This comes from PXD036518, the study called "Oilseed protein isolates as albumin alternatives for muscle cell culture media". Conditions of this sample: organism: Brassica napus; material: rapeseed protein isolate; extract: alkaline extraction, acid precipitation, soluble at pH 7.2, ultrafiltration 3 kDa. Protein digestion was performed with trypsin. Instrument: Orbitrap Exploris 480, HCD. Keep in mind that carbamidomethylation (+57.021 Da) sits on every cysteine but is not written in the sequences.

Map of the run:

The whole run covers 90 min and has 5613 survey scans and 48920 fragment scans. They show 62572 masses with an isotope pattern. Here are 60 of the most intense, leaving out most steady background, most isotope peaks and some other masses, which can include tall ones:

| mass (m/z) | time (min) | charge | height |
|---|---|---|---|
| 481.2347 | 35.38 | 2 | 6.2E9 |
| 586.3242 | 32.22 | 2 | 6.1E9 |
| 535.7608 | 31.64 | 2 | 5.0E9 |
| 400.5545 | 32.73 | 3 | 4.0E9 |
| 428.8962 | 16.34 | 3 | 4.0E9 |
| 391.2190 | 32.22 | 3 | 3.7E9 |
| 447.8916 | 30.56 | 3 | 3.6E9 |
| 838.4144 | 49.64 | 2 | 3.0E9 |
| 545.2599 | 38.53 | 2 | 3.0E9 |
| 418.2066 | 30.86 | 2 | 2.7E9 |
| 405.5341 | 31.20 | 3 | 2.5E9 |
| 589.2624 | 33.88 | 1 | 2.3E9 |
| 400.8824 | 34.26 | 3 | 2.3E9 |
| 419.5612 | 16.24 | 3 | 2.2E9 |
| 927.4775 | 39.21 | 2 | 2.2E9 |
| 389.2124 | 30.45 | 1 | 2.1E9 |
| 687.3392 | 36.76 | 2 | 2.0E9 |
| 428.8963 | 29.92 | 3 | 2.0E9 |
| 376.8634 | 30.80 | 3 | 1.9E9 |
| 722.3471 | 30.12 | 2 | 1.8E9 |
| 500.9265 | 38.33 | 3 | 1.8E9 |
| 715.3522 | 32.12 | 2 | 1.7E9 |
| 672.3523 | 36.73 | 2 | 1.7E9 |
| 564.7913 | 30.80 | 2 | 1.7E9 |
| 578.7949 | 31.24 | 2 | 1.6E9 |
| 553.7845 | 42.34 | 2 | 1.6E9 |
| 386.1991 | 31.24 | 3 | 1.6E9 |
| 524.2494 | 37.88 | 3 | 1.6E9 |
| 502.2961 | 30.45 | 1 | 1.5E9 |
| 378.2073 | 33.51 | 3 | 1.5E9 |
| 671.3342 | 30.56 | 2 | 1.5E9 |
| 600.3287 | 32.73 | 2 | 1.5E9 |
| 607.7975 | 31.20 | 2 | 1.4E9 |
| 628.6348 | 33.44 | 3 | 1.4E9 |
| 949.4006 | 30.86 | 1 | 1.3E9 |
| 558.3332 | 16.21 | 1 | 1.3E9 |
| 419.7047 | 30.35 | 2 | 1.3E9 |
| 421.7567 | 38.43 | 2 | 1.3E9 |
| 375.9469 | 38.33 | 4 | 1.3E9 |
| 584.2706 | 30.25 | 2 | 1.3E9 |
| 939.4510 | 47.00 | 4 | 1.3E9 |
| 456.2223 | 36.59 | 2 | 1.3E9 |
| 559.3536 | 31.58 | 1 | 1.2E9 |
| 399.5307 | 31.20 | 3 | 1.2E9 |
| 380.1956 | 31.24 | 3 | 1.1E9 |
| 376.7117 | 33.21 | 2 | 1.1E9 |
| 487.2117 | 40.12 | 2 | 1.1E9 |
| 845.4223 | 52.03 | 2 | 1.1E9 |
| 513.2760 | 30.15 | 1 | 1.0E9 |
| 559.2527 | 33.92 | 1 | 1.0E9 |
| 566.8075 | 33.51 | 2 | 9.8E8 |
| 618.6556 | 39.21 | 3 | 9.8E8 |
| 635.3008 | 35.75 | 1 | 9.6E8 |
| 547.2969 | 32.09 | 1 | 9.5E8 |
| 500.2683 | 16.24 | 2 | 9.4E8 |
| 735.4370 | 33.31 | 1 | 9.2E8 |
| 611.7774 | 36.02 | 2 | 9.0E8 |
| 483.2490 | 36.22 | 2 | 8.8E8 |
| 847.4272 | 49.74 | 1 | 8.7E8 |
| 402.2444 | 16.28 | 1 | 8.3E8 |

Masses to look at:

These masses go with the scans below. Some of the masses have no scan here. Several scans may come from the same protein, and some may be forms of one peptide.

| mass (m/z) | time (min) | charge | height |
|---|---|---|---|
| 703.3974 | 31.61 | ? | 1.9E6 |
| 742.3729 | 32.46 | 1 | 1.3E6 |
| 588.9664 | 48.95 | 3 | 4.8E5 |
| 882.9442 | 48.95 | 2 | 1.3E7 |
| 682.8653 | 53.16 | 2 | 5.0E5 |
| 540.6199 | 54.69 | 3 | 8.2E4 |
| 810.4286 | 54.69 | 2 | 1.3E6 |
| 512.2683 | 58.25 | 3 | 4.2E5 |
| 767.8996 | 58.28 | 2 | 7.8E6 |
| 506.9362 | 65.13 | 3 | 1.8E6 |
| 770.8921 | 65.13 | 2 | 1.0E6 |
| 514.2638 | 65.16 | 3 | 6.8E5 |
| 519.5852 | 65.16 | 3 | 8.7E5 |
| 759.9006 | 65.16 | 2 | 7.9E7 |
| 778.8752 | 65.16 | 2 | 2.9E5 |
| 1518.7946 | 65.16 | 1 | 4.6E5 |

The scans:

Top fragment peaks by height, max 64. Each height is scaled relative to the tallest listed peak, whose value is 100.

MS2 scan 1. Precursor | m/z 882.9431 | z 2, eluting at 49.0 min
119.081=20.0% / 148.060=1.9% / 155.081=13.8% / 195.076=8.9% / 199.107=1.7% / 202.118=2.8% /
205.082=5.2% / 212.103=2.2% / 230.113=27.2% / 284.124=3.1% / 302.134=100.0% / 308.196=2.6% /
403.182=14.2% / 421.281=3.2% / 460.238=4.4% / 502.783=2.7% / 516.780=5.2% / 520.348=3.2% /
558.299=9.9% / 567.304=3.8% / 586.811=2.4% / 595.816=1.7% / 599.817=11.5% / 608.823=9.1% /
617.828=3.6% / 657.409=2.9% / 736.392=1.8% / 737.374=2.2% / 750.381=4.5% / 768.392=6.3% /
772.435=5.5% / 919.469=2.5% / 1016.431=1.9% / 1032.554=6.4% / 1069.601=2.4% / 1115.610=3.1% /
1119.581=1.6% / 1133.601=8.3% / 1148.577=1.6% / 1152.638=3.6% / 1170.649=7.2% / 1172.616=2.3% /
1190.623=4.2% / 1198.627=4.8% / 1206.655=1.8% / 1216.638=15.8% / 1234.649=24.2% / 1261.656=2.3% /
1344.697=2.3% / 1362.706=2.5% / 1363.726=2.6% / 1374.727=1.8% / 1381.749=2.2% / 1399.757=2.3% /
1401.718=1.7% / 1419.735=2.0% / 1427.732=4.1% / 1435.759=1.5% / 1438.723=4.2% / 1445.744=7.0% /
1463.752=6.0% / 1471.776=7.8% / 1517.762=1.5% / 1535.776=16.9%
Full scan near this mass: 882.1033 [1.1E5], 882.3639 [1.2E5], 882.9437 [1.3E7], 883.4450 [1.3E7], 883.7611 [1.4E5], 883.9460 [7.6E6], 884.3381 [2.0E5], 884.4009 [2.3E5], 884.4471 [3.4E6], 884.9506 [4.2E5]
Match: TQPPLIVHDM[Oxidation]LTTPGE (95%)
Protein: hypothetical protein (BnaC03g61870D, A0A078HF78)
Labelled peaks: {"148.060": "y1+", "155.081": "PG internal", "199.107": "TP internal", "202.118": "a2+", "205.082": "y2+", "212.103": "b2-H2O+", "230.113": "b2+", "284.124": "y3-H2O+", "302.134": "y3+", "308.196": "PPL internal", "403.182": "y4+", "421.281": "PPLI internal", "520.348": "PPLIV internal", "657.409": "PPLIVH internal", "736.392": "y14-CH4SO++", "768.392": "y14++", "1016.431": "y9+", "1148.577": "b10+", "1261.656": "b11+", "1344.697": "b12-H2O+", "1362.706": "b12+", "1374.727": "y13-CH4SO+", "1399.757": "b13-CH4SO+", "1435.759": "a13+", "1438.723": "y13+", "1445.744": "b13-H2O+", "1463.752": "b13+", "1471.776": "y14-CH4SO+", "1517.762": "y14-H2O+", "1535.776": "y14+"}

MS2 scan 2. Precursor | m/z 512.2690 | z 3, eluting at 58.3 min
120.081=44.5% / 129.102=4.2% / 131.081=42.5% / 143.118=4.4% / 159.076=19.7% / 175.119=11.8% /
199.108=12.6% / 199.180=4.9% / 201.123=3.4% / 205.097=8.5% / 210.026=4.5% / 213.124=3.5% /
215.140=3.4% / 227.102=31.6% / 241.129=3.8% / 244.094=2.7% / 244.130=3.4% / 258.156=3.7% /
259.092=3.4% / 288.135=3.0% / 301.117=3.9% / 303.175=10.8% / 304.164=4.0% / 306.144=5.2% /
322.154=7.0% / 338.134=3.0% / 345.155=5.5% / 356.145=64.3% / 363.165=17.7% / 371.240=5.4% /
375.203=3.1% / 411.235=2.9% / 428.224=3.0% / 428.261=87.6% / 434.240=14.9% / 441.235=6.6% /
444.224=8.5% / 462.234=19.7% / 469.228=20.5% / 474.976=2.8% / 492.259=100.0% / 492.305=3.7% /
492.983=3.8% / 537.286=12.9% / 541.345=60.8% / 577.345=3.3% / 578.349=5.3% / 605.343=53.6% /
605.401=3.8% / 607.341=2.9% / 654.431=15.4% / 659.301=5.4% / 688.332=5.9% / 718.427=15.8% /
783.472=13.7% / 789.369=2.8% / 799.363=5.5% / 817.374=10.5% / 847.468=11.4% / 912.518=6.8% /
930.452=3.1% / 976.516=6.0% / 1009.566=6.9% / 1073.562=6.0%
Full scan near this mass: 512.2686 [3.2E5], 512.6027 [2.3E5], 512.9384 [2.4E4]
Match: SAFGVPEEIIGLM[Oxidation]R (99%)
Protein: hypothetical protein (BnaC03g61870D, A0A078HF78)
Labelled peaks: {"120.081": "imm. F", "131.081": "a2+", "159.076": "b2+", "175.119": "y1+", "199.108": "PE-CO internal", "205.097": "FG internal", "227.102": "PE internal", "258.156": "y2-CH4SO+", "259.092": "EE internal", "288.135": "b3-H2O+", "303.175": "y5++", "304.164": "FGV internal", "306.144": "b3+", "322.154": "y2+", "338.134": "PEE-H2O internal", "345.155": "b4-H2O+", "356.145": "PEE internal", "363.165": "b4+", "371.240": "y3-CH4SO+", "375.203": "AFGV internal", "428.261": "y4-CH4SO+", "434.240": "a5+", "444.224": "b5-H2O+", "462.234": "b5+", "469.228": "PEEI internal", "492.259": "y4+", "537.286": "y9++", "541.345": "y5-CH4SO+", "605.343": "y5+", "654.431": "y6-CH4SO+", "688.332": "b7+", "718.427": "y6+", "783.472": "y7-CH4SO+", "799.363": "b8-H2O+", "817.374": "b8+", "847.468": "y7+", "912.518": "y8-CH4SO+", "930.452": "b9+", "976.516": "y8+", "1009.566": "y9-CH4SO+", "1073.562": "y9+"}

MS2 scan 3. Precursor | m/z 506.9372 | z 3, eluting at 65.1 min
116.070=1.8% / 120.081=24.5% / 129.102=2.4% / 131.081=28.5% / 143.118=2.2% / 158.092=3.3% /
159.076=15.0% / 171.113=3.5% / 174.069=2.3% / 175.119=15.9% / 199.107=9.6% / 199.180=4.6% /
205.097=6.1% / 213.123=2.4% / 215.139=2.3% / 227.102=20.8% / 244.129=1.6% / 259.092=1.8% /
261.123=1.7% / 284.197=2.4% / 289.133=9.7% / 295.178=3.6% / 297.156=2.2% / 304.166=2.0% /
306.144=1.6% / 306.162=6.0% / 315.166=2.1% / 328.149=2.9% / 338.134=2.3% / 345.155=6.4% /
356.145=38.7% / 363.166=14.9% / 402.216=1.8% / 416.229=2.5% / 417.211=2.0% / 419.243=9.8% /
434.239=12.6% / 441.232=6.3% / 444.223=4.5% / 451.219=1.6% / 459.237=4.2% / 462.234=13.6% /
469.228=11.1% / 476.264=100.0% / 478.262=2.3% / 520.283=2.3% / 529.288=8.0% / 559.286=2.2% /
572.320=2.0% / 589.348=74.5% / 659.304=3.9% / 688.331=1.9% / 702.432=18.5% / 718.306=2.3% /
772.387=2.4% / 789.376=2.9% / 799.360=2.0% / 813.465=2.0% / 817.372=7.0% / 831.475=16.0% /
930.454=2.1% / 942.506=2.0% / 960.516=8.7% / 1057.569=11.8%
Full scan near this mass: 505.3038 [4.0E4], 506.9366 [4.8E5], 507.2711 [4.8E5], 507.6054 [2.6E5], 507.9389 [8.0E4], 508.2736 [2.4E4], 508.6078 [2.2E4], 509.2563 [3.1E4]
Compared with scan 2, this peptide measures about 16.00 Da lighter. Recurring here: scan 2's b2+, b3+, b4+, b5+, b7+, b8+, b9+ and y1+. Shifted by that mass, divided by the ion's charge: scan 2's y2+ to 306.162, y4+ to 476.264, y5+ to 589.348, y5++ to 295.178, y6+ to 702.432.
Match: SAFGVPEEIIGLMR (99%)
Protein: hypothetical protein (BnaC03g61870D, A0A078HF78)
Labelled peaks: {"120.081": "imm. F", "131.081": "a2+", "143.118": "IG-CO internal", "158.092": "y1-NH3+", "159.076": "b2+", "171.113": "IG internal", "175.119": "y1+", "199.107": "PE-CO internal", "205.097": "FG internal", "227.102": "PE internal", "259.092": "EE internal", "284.197": "IIG internal", "289.133": "y2-NH3+", "295.178": "y5++", "304.166": "FGV internal", "306.144": "b3+", "306.162": "y2+", "338.134": "PEE-H2O internal", "345.155": "b4-H2O+", "356.145": "PEE internal", "363.166": "b4+", "402.216": "y3-NH3+", "419.243": "y3+", "434.239": "a5+", "444.223": "b5-H2O+", "459.237": "y4-NH3+", "462.234": "b5+", "469.228": "PEEI internal", "476.264": "y4+", "520.283": "y9-H2O++", "529.288": "y9++", "559.286": "b6+", "572.320": "y5-NH3+", "589.348": "y5+", "688.331": "b7+", "702.432": "y6+", "789.376": "a8+", "799.360": "b8-H2O+", "813.465": "y7-H2O+", "817.372": "b8+", "831.475": "y7+", "930.454": "b9+", "942.506": "y8-H2O+", "960.516": "y8+", "1057.569": "y9+"}

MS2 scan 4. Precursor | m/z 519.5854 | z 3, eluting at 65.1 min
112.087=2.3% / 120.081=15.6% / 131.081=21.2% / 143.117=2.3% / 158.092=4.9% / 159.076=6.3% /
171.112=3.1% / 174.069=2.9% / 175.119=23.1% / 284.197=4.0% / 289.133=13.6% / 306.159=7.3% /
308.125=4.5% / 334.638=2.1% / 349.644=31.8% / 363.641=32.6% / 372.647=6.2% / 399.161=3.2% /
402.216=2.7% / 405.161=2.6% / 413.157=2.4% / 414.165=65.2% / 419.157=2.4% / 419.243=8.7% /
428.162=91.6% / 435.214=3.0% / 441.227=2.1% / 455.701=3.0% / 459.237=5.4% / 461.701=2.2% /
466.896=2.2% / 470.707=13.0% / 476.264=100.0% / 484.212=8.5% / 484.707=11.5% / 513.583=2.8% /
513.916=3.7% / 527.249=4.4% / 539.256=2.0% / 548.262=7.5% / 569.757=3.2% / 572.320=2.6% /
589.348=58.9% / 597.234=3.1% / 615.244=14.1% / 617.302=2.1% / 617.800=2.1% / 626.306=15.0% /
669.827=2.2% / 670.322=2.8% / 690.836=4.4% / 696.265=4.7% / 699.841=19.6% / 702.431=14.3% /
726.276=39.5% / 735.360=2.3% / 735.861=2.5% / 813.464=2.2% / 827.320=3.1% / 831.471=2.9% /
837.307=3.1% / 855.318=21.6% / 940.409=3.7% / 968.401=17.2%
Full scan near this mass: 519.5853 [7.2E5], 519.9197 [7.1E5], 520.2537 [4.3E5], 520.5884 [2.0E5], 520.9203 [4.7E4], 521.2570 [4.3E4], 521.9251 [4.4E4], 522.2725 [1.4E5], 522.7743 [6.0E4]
Compared with scan 3, this peptide measures about 37.94 Da heavier. Recurring here: scan 3's b2+, y1+, y2+, y3+, y4+, y5+, y6+ and y7+. Shifted by that mass, divided by the ion's charge: scan 3's b7+ to 726.276, b8+ to 855.318, b9+ to 968.401, y9++ to 548.262.
Match: SAFGVPEEIIGLMR + a calcium ion in place of two protons (+37.947 Da) (site open) (90%)
Protein: hypothetical protein (BnaC03g61870D, A0A078HF78)
Labelled peaks: {"112.087": "imm. R-NH3", "120.081": "imm. F", "131.081": "a2+", "143.117": "IG-CO internal", "158.092": "y1-NH3+", "159.076": "b2+", "171.112": "IG internal", "175.119": "y1+", "284.197": "IIG internal", "289.133": "y2-NH3+", "306.159": "y2+", "402.216": "y3-NH3+", "419.243": "y3+", "459.237": "y4-NH3+", "466.896": "y12+++", "476.264": "y4+", "513.583": "precursor-H2O+++", "513.916": "precursor-H2O+++ M+1", "539.256": "y9-H2O++", "548.262": "y9++", "572.320": "y5-NH3+", "589.348": "y5+", "617.302": "y11-H2O++", "617.800": "y11-H2O++ M+1", "626.306": "y11++", "690.836": "y12-H2O++", "699.841": "y12++", "702.431": "y6+", "726.276": "b7+", "735.360": "y13++", "735.861": "y13++ M+1", "813.464": "y7-H2O+", "827.320": "a8+", "831.471": "y7+", "837.307": "b8-H2O+", "855.318": "b8+", "940.409": "a9+", "968.401": "b9+"}

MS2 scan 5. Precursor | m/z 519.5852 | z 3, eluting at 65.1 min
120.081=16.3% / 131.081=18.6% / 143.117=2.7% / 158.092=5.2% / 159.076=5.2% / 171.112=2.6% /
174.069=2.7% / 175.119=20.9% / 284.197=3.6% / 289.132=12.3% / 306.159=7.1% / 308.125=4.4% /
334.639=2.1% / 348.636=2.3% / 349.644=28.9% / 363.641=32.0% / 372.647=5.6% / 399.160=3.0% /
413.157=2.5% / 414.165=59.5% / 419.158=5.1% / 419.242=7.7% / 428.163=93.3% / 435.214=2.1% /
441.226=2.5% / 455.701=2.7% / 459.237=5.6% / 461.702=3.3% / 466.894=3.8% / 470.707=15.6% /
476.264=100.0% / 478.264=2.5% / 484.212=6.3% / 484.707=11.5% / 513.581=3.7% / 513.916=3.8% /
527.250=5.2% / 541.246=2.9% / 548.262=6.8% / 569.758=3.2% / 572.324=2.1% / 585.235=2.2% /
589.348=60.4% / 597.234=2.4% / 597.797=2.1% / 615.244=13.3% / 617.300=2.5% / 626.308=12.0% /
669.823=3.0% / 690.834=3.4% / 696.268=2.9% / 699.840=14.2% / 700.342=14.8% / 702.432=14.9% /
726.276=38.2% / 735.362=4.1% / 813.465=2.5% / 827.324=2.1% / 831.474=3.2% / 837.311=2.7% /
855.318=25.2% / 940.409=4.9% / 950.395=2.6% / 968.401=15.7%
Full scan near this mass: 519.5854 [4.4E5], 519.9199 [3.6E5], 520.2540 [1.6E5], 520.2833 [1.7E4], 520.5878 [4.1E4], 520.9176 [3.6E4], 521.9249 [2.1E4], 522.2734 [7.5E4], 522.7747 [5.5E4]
The same precursor as scan 4 and at about the same time. Recurring here: scan 4's y5+, y6+, y7+, y9++, y11++, y12++, y12+++ and y13++.
Match: SAFGVPEEIIGLMR plus a calcium ion in place of two protons (+37.947 Da), site not determined (90%)
Protein: hypothetical protein (BnaC03g61870D, A0A078HF78)
Labelled peaks: {"120.081": "imm. F", "131.081": "a2+", "143.117": "IG-CO internal", "158.092": "y1-NH3+", "159.076": "b2+", "171.112": "IG internal", "175.119": "y1+", "284.197": "IIG internal", "289.132": "y2-NH3+", "306.159": "y2+", "419.242": "y3+", "459.237": "y4-NH3+", "466.894": "y12+++", "476.264": "y4+", "513.581": "precursor-H2O+++", "513.916": "precursor-NH3+++", "548.262": "y9++", "572.324": "y5-NH3+", "589.348": "y5+", "597.797": "y10++", "617.300": "y11-H2O++", "626.308": "y11++", "690.834": "y12-H2O++", "699.840": "y12++", "700.342": "y12++ M+1", "702.432": "y6+", "726.276": "b7+", "735.362": "y13++", "813.465": "y7-H2O+", "827.324": "a8+", "831.474": "y7+", "837.311": "b8-H2O+", "855.318": "b8+", "940.409": "a9+", "950.395": "b9-H2O+", "968.401": "b9+"}

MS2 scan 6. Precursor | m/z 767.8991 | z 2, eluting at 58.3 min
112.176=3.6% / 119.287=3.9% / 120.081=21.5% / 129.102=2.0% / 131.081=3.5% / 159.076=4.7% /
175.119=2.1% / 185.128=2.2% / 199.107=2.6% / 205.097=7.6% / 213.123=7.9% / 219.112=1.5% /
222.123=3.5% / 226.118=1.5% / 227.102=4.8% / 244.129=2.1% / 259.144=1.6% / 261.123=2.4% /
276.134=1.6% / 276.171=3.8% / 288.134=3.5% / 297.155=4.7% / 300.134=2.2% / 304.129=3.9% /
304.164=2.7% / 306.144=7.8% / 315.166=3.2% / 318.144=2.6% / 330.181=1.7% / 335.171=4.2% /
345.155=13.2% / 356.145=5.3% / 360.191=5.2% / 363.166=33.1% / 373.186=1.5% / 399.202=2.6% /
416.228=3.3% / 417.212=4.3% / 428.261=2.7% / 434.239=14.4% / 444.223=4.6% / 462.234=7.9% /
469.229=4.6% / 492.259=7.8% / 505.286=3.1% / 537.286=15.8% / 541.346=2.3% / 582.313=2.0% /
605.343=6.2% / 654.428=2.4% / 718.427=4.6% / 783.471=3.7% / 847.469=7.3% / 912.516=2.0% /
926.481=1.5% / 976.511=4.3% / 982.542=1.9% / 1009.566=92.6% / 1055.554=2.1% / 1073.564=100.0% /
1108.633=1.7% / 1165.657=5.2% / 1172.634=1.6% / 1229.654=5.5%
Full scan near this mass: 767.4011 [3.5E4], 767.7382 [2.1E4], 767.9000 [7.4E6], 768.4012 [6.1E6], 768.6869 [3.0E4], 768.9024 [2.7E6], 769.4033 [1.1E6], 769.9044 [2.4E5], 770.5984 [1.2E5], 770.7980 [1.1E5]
The same neutral mass as scan 2, in a different charge state and at about the same time. The peaks in common include scan 2's y1+, y4+, y5+, y6+, y7+, y8+, y9+ and y9++.
Match: SAFGVPEEIIGLM[Oxidation]R (99%)
Protein: hypothetical protein (BnaC03g61870D, A0A078HF78)
Labelled peaks: {"120.081": "imm. F", "131.081": "a2+", "159.076": "b2+", "175.119": "y1+", "199.107": "PE-CO internal", "205.097": "FG internal", "219.112": "AF internal", "227.102": "PE internal", "276.134": "AFG internal", "288.134": "b3-H2O+", "304.164": "FGV internal", "306.144": "b3+", "335.171": "a4+", "345.155": "b4-H2O+", "356.145": "PEE internal", "363.166": "b4+", "428.261": "y4-CH4SO+", "434.239": "a5+", "444.223": "b5-H2O+", "462.234": "b5+", "469.229": "PEEI internal", "492.259": "y4+", "505.286": "y9-CH4SO++", "537.286": "y9++", "541.346": "y5-CH4SO+", "582.313": "PEEII internal", "605.343": "y5+", "654.428": "y6-CH4SO+", "718.427": "y6+", "783.471": "y7-CH4SO+", "847.469": "y7+", "912.516": "y8-CH4SO+", "976.511": "y8+", "1009.566": "y9-CH4SO+", "1055.554": "y9-H2O+", "1073.564": "y9+", "1108.633": "y10-CH4SO+", "1165.657": "y11-CH4SO+", "1172.634": "y10+", "1229.654": "y11+"}

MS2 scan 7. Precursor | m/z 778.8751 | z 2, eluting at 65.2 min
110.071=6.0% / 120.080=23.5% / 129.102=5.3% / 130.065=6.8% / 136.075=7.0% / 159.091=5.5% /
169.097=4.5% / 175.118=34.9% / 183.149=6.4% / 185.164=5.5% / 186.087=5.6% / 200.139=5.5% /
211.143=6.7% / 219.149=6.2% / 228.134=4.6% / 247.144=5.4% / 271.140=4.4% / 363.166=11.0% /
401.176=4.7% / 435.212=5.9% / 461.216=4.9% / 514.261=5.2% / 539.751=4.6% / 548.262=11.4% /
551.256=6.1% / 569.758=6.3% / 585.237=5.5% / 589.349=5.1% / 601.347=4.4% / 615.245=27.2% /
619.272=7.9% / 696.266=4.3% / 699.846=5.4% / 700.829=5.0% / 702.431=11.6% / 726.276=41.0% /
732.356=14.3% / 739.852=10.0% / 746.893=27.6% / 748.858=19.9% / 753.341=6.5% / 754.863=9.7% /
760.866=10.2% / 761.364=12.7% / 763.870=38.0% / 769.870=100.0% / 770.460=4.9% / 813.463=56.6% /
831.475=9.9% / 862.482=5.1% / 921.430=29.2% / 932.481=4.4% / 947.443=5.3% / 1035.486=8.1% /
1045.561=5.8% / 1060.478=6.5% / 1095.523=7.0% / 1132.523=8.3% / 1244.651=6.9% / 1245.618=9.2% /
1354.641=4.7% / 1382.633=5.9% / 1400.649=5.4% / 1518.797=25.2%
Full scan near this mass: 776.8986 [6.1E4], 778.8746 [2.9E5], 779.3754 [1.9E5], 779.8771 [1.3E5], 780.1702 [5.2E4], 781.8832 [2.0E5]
The same neutral mass as scan 4, at another charge and at about the same time. Shared peaks include that scan's b7+, y1+, y5+, y6+, y7+, y9++ and y12++.
Match: SAFGVPEEIIGLMR with a calcium ion in place of two protons (+37.947 Da) (unlocalised) (90%)
Protein: hypothetical protein (BnaC03g61870D, A0A078HF78)
Labelled peaks: {"120.080": "imm. F", "175.118": "y1+", "363.166": "b4+", "539.751": "y9-NH3++", "548.262": "y9++", "589.349": "y5+", "699.846": "y12++", "702.431": "y6+", "726.276": "b7+", "769.870": "precursor-H2O++", "813.463": "y7-H2O+", "831.475": "y7+", "1095.523": "y9+", "1354.641": "a13+", "1382.633": "b13+"}

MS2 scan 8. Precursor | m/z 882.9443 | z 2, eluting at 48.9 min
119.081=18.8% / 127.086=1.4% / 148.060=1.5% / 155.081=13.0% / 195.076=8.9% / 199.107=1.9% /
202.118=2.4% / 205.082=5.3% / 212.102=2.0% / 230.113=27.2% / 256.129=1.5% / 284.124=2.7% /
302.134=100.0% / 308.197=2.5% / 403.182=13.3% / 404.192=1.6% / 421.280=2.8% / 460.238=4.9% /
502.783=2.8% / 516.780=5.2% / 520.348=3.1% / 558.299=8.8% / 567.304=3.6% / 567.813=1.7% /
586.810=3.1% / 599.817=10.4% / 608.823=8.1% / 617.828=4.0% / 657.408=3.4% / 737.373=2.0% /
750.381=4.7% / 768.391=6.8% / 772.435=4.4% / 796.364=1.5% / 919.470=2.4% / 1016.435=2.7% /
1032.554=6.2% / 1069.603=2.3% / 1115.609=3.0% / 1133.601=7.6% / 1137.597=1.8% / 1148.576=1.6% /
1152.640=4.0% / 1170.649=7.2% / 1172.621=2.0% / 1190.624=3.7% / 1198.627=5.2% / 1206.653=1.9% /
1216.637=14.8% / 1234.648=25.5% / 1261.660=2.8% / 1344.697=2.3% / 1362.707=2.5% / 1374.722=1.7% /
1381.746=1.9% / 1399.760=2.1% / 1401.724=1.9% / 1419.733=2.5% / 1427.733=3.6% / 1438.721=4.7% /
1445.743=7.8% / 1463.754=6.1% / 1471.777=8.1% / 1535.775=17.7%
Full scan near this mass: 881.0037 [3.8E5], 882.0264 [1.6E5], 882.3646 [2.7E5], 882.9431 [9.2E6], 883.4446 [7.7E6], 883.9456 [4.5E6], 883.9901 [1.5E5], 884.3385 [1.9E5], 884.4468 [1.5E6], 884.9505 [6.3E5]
Same precursor as scan 1 and at about the same time. Shared peaks include scan 1's y1+, y2+, y3+, y4+, y9+, y13+, y14+ and y14++.
Match: TQPPLIVHDM[Oxidation]LTTPGE (95%)
Protein: hypothetical protein (BnaC03g61870D, A0A078HF78)
Labelled peaks: {"127.086": "PG-CO internal", "148.060": "y1+", "155.081": "PG internal", "199.107": "TP internal", "202.118": "a2+", "205.082": "y2+", "212.102": "b2-H2O+", "230.113": "b2+", "256.129": "TPG internal", "284.124": "y3-H2O+", "302.134": "y3+", "308.197": "PPL internal", "403.182": "y4+", "421.280": "PPLI internal", "520.348": "PPLIV internal", "657.408": "PPLIVH internal", "768.391": "y14++", "1016.435": "y9+", "1148.576": "b10+", "1261.660": "b11+", "1344.697": "b12-H2O+", "1362.707": "b12+", "1374.722": "y13-CH4SO+", "1399.760": "b13-CH4SO+", "1438.721": "y13+", "1445.743": "b13-H2O+", "1463.754": "b13+", "1471.777": "y14-CH4SO+", "1535.775": "y14+"}

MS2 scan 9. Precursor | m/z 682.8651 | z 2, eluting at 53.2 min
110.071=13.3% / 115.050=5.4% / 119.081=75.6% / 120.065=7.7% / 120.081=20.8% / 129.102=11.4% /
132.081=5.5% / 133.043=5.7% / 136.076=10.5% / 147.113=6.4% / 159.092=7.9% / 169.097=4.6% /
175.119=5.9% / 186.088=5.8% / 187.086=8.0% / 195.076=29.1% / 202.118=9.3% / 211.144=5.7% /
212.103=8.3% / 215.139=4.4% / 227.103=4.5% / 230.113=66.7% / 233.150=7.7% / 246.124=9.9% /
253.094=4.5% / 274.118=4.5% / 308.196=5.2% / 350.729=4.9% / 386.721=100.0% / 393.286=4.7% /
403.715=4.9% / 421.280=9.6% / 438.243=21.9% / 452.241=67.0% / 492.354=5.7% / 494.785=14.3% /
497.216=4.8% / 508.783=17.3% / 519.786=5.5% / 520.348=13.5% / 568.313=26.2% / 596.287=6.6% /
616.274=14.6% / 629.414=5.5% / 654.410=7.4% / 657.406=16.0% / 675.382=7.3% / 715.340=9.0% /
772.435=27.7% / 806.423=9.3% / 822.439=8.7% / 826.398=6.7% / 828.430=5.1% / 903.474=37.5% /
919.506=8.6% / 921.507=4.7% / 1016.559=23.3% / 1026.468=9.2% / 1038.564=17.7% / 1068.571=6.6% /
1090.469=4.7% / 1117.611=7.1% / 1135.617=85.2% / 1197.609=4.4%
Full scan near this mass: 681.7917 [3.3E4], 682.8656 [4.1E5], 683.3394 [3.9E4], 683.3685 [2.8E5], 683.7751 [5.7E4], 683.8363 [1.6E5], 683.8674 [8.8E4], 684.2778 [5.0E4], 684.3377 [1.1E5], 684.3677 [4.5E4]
Against scan 1, the neutral mass is about 400.16 Da lighter. Recurring here: scan 1's b2+. Moved by the same mass, divided by the ion's charge: scan 1's y9+ to 616.274 (y5+ here), y13+ to 1038.564 (y9+ here), y14+ to 1135.617 (y10+ here), y14++ to 568.313 (y10++ here).
Match: TQPPLIVHDMLT (99%)
Protein: hypothetical protein (BnaC03g61870D, A0A078HF78)
Labelled peaks: {"110.071": "imm. H", "120.065": "y1+", "202.118": "a2+", "212.103": "b2-H2O+", "215.139": "y2-H2O+", "230.113": "b2+", "233.150": "y2+", "308.196": "PPL internal", "421.280": "PPLI internal", "497.216": "HDML internal", "519.786": "y9++", "520.348": "PPLIV internal", "568.313": "y10++", "616.274": "y5+", "657.406": "PPLIVH internal", "675.382": "PLIVHD internal", "715.340": "y6+", "828.430": "y7+", "1038.564": "y9+", "1117.611": "y10-H2O+", "1135.617": "y10+"}

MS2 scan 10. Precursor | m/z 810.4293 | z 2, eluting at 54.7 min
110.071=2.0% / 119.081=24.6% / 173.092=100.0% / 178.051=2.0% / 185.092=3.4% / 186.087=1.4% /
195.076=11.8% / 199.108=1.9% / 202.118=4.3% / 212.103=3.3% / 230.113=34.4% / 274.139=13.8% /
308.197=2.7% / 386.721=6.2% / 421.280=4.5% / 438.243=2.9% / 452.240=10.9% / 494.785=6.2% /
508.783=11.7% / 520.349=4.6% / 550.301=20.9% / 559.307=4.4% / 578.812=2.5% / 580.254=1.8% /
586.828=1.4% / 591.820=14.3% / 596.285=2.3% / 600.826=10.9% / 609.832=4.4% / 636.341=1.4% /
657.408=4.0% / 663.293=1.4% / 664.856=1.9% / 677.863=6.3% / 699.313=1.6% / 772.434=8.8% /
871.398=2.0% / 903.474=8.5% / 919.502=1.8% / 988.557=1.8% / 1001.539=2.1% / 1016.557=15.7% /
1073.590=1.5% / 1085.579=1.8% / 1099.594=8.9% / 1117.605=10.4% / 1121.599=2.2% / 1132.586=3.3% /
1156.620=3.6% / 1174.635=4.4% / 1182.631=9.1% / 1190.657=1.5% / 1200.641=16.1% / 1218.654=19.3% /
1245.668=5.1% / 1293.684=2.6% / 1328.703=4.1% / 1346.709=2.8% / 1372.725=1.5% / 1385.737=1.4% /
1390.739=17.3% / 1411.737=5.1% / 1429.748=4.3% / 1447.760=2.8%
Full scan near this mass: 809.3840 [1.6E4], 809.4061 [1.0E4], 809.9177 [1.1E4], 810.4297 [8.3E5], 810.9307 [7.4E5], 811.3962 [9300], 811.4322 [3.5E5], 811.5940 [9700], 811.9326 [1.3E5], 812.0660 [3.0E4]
Against scan 9, the neutral mass is about 255.13 Da heavier. Shared peaks include scan 9's b2+. Moved by the same mass: that scan's y5+ to 871.398 (y8+ here), y9+ to 1293.684 (y12+ here), y10+ to 1390.739 (y13+ here).
Match: TQPPLIVHDMLTTPG (99%)
Protein: hypothetical protein (BnaC03g61870D, A0A078HF78)
Labelled peaks: {"110.071": "imm. H", "173.092": "y2+", "199.108": "TP internal", "202.118": "a2+", "212.103": "b2-H2O+", "230.113": "b2+", "274.139": "y3+", "308.197": "PPL internal", "421.280": "PPLI internal", "520.349": "PPLIV internal", "657.408": "PPLIVH internal", "664.856": "b12-H2O++", "871.398": "y8+", "1001.539": "b9+", "1132.586": "b10+", "1245.668": "b11+", "1293.684": "y12+", "1328.703": "b12-H2O+", "1346.709": "b12+", "1372.725": "y13-H2O+", "1390.739": "y13+", "1429.748": "b13-H2O+", "1447.760": "b13+"}

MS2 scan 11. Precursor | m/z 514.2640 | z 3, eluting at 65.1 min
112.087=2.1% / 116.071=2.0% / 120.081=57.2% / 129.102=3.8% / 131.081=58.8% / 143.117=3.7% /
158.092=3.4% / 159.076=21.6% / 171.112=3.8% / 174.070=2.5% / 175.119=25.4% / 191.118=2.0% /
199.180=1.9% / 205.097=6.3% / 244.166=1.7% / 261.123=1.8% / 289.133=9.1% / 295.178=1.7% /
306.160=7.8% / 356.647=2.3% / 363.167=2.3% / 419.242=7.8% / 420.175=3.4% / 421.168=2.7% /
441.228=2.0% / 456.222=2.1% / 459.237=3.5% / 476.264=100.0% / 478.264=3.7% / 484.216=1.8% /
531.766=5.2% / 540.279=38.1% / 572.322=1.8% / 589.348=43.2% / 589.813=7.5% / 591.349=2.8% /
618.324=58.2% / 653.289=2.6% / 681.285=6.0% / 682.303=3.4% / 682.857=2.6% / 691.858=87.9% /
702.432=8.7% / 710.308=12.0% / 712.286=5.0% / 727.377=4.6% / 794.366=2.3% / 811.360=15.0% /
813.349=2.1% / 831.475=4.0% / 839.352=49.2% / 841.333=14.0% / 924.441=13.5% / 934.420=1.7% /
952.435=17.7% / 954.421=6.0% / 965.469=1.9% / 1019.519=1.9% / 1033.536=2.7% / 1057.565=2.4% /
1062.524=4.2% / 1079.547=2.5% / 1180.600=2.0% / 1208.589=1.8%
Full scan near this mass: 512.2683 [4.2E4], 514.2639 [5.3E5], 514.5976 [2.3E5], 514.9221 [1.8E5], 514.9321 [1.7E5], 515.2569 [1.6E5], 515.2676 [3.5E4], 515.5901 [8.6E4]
Compared with scan 3, the neutral mass is about 21.98 Da heavier. The peaks in common include that scan's y1+, y2+, y3+, y4+, y5+, y5++, y6+ and y7+. Shifted by that mass, divided by the ion's charge: that scan's b7+ to 710.308, b8+ to 839.352, b9+ to 952.435, y9+ to 1079.547, y9++ to 540.279.
Match: SAFGVPEEIIGLMR, carrying a sodium ion in place of a proton (+21.982 Da) at an undetermined site (90%)
Protein: hypothetical protein (BnaC03g61870D, A0A078HF78)
Labelled peaks: {"112.087": "imm. R-NH3", "120.081": "imm. F", "131.081": "a2+", "143.117": "IG-CO internal", "158.092": "y1-NH3+", "159.076": "b2+", "171.112": "IG internal", "175.119": "y1+", "205.097": "FG internal", "289.133": "y2-NH3+", "295.178": "y5++", "306.160": "y2+", "363.167": "b4+", "419.242": "y3+", "459.237": "y4-NH3+", "476.264": "y4+", "531.766": "y9-NH3++", "540.279": "y9++", "572.322": "y5-NH3+", "589.348": "y5+", "589.813": "y10++", "618.324": "y11++", "682.857": "y12-H2O++", "691.858": "y12++", "702.432": "y6+", "710.308": "b7+", "727.377": "y13++", "811.360": "a8+", "831.475": "y7+", "839.352": "b8+", "924.441": "a9+", "934.420": "b9-H2O+", "952.435": "b9+", "965.469": "y8-NH3+", "1062.524": "y9-NH3+", "1079.547": "y9+"}

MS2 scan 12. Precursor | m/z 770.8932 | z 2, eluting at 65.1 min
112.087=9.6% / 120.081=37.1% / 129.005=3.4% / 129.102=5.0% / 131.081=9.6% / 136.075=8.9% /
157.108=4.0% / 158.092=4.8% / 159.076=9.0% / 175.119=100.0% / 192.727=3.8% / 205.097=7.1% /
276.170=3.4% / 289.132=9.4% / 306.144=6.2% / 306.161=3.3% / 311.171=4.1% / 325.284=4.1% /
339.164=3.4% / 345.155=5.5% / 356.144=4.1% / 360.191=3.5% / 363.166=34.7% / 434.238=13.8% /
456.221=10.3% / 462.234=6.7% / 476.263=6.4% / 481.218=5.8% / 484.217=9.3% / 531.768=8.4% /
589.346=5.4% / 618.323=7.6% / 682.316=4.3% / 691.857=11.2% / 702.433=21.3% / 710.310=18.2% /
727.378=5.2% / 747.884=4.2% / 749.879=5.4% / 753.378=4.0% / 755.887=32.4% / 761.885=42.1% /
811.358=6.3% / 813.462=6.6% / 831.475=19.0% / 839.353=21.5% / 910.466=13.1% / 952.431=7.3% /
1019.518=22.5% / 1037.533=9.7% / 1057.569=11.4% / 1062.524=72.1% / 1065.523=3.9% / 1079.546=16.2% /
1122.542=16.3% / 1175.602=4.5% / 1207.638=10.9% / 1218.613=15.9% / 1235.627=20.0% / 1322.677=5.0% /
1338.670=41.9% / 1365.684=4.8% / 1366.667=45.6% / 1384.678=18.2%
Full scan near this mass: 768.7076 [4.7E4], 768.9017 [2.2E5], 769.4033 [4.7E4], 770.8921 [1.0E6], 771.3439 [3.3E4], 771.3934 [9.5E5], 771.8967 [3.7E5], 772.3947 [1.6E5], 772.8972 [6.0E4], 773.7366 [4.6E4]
The same neutral mass as scan 11, at another charge and at about the same time. Shared peaks include that scan's y4+, y5+, y6+, y7+, y9+, y11++, y12++ and y13++.
Match: SAFGVPEEIIGLMR with a sodium ion in place of a proton (+21.982 Da) (unlocalised) (90%)
Protein: hypothetical protein (BnaC03g61870D, A0A078HF78)
Labelled peaks: {"112.087": "imm. R-NH3", "120.081": "imm. F", "131.081": "a2+", "157.108": "y1-H2O+", "158.092": "y1-NH3+", "159.076": "b2+", "175.119": "y1+", "205.097": "FG internal", "289.132": "y2-NH3+", "306.144": "b3+", "306.161": "y2+", "345.155": "b4-H2O+", "363.166": "b4+", "434.238": "a5+", "462.234": "b5+", "476.263": "y4+", "531.768": "y9-NH3++", "589.346": "y5+", "618.323": "y11++", "682.316": "a7+", "691.857": "y12++", "702.433": "y6+", "710.310": "b7+", "727.378": "y13++", "761.885": "precursor-H2O++", "811.358": "a8+", "813.462": "y7-H2O+", "831.475": "y7+", "839.353": "b8+", "952.431": "b9+", "1062.524": "y9-NH3+", "1065.523": "b10+", "1079.546": "y9+", "1122.542": "b11+", "1207.638": "a12+", "1218.613": "y11-NH3+", "1235.627": "b12+", "1338.670": "a13+", "1365.684": "y12-NH3+", "1366.667": "b13+"}

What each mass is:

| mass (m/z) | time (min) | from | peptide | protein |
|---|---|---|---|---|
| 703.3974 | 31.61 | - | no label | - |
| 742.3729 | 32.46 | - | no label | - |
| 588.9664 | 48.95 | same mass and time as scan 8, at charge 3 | TQPPLIVHDM[Oxidation]LTTPGE | hypothetical protein (A0A078HF78) |
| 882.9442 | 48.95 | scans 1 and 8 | TQPPLIVHDM[Oxidation]LTTPGE | hypothetical protein (A0A078HF78) |
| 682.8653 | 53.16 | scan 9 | TQPPLIVHDMLT | hypothetical protein (A0A078HF78) |
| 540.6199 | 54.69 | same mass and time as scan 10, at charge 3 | TQPPLIVHDMLTTPG | hypothetical protein (A0A078HF78) |
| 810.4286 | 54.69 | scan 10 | TQPPLIVHDMLTTPG | hypothetical protein (A0A078HF78) |
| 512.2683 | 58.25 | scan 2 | SAFGVPEEIIGLM[Oxidation]R | hypothetical protein (A0A078HF78) |
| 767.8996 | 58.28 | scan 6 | SAFGVPEEIIGLM[Oxidation]R | hypothetical protein (A0A078HF78) |
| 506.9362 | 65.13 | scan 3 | SAFGVPEEIIGLMR | hypothetical protein (A0A078HF78) |
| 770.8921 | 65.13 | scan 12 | SAFGVPEEIIGLMR and a sodium ion in place of a proton (+21.982 Da), position not fixed by the fragments | hypothetical protein (A0A078HF78) |
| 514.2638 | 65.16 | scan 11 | SAFGVPEEIIGLMR plus a sodium ion in place of a proton (+21.982 Da), site not determined | hypothetical protein (A0A078HF78) |
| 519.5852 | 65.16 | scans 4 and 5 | SAFGVPEEIIGLMR with a calcium ion in place of two protons (+37.947 Da) (unlocalised) | hypothetical protein (A0A078HF78) |
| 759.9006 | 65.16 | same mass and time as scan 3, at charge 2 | SAFGVPEEIIGLMR | hypothetical protein (A0A078HF78) |
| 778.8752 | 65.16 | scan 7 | SAFGVPEEIIGLMR with a calcium ion in place of two protons (+37.947 Da) (unlocalised) | hypothetical protein (A0A078HF78) |
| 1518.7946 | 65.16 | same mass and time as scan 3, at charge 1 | SAFGVPEEIIGLMR | hypothetical protein (A0A078HF78) |

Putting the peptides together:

- Scans 1, 2, 3, 4, 5, 6, 7, 8, 9, 10, 11 and 12: 4 peptides of hypothetical protein (BnaC03g61870D, A0A078HF78). These scans cover residues 202-215 and 218-233 of its 577 residues.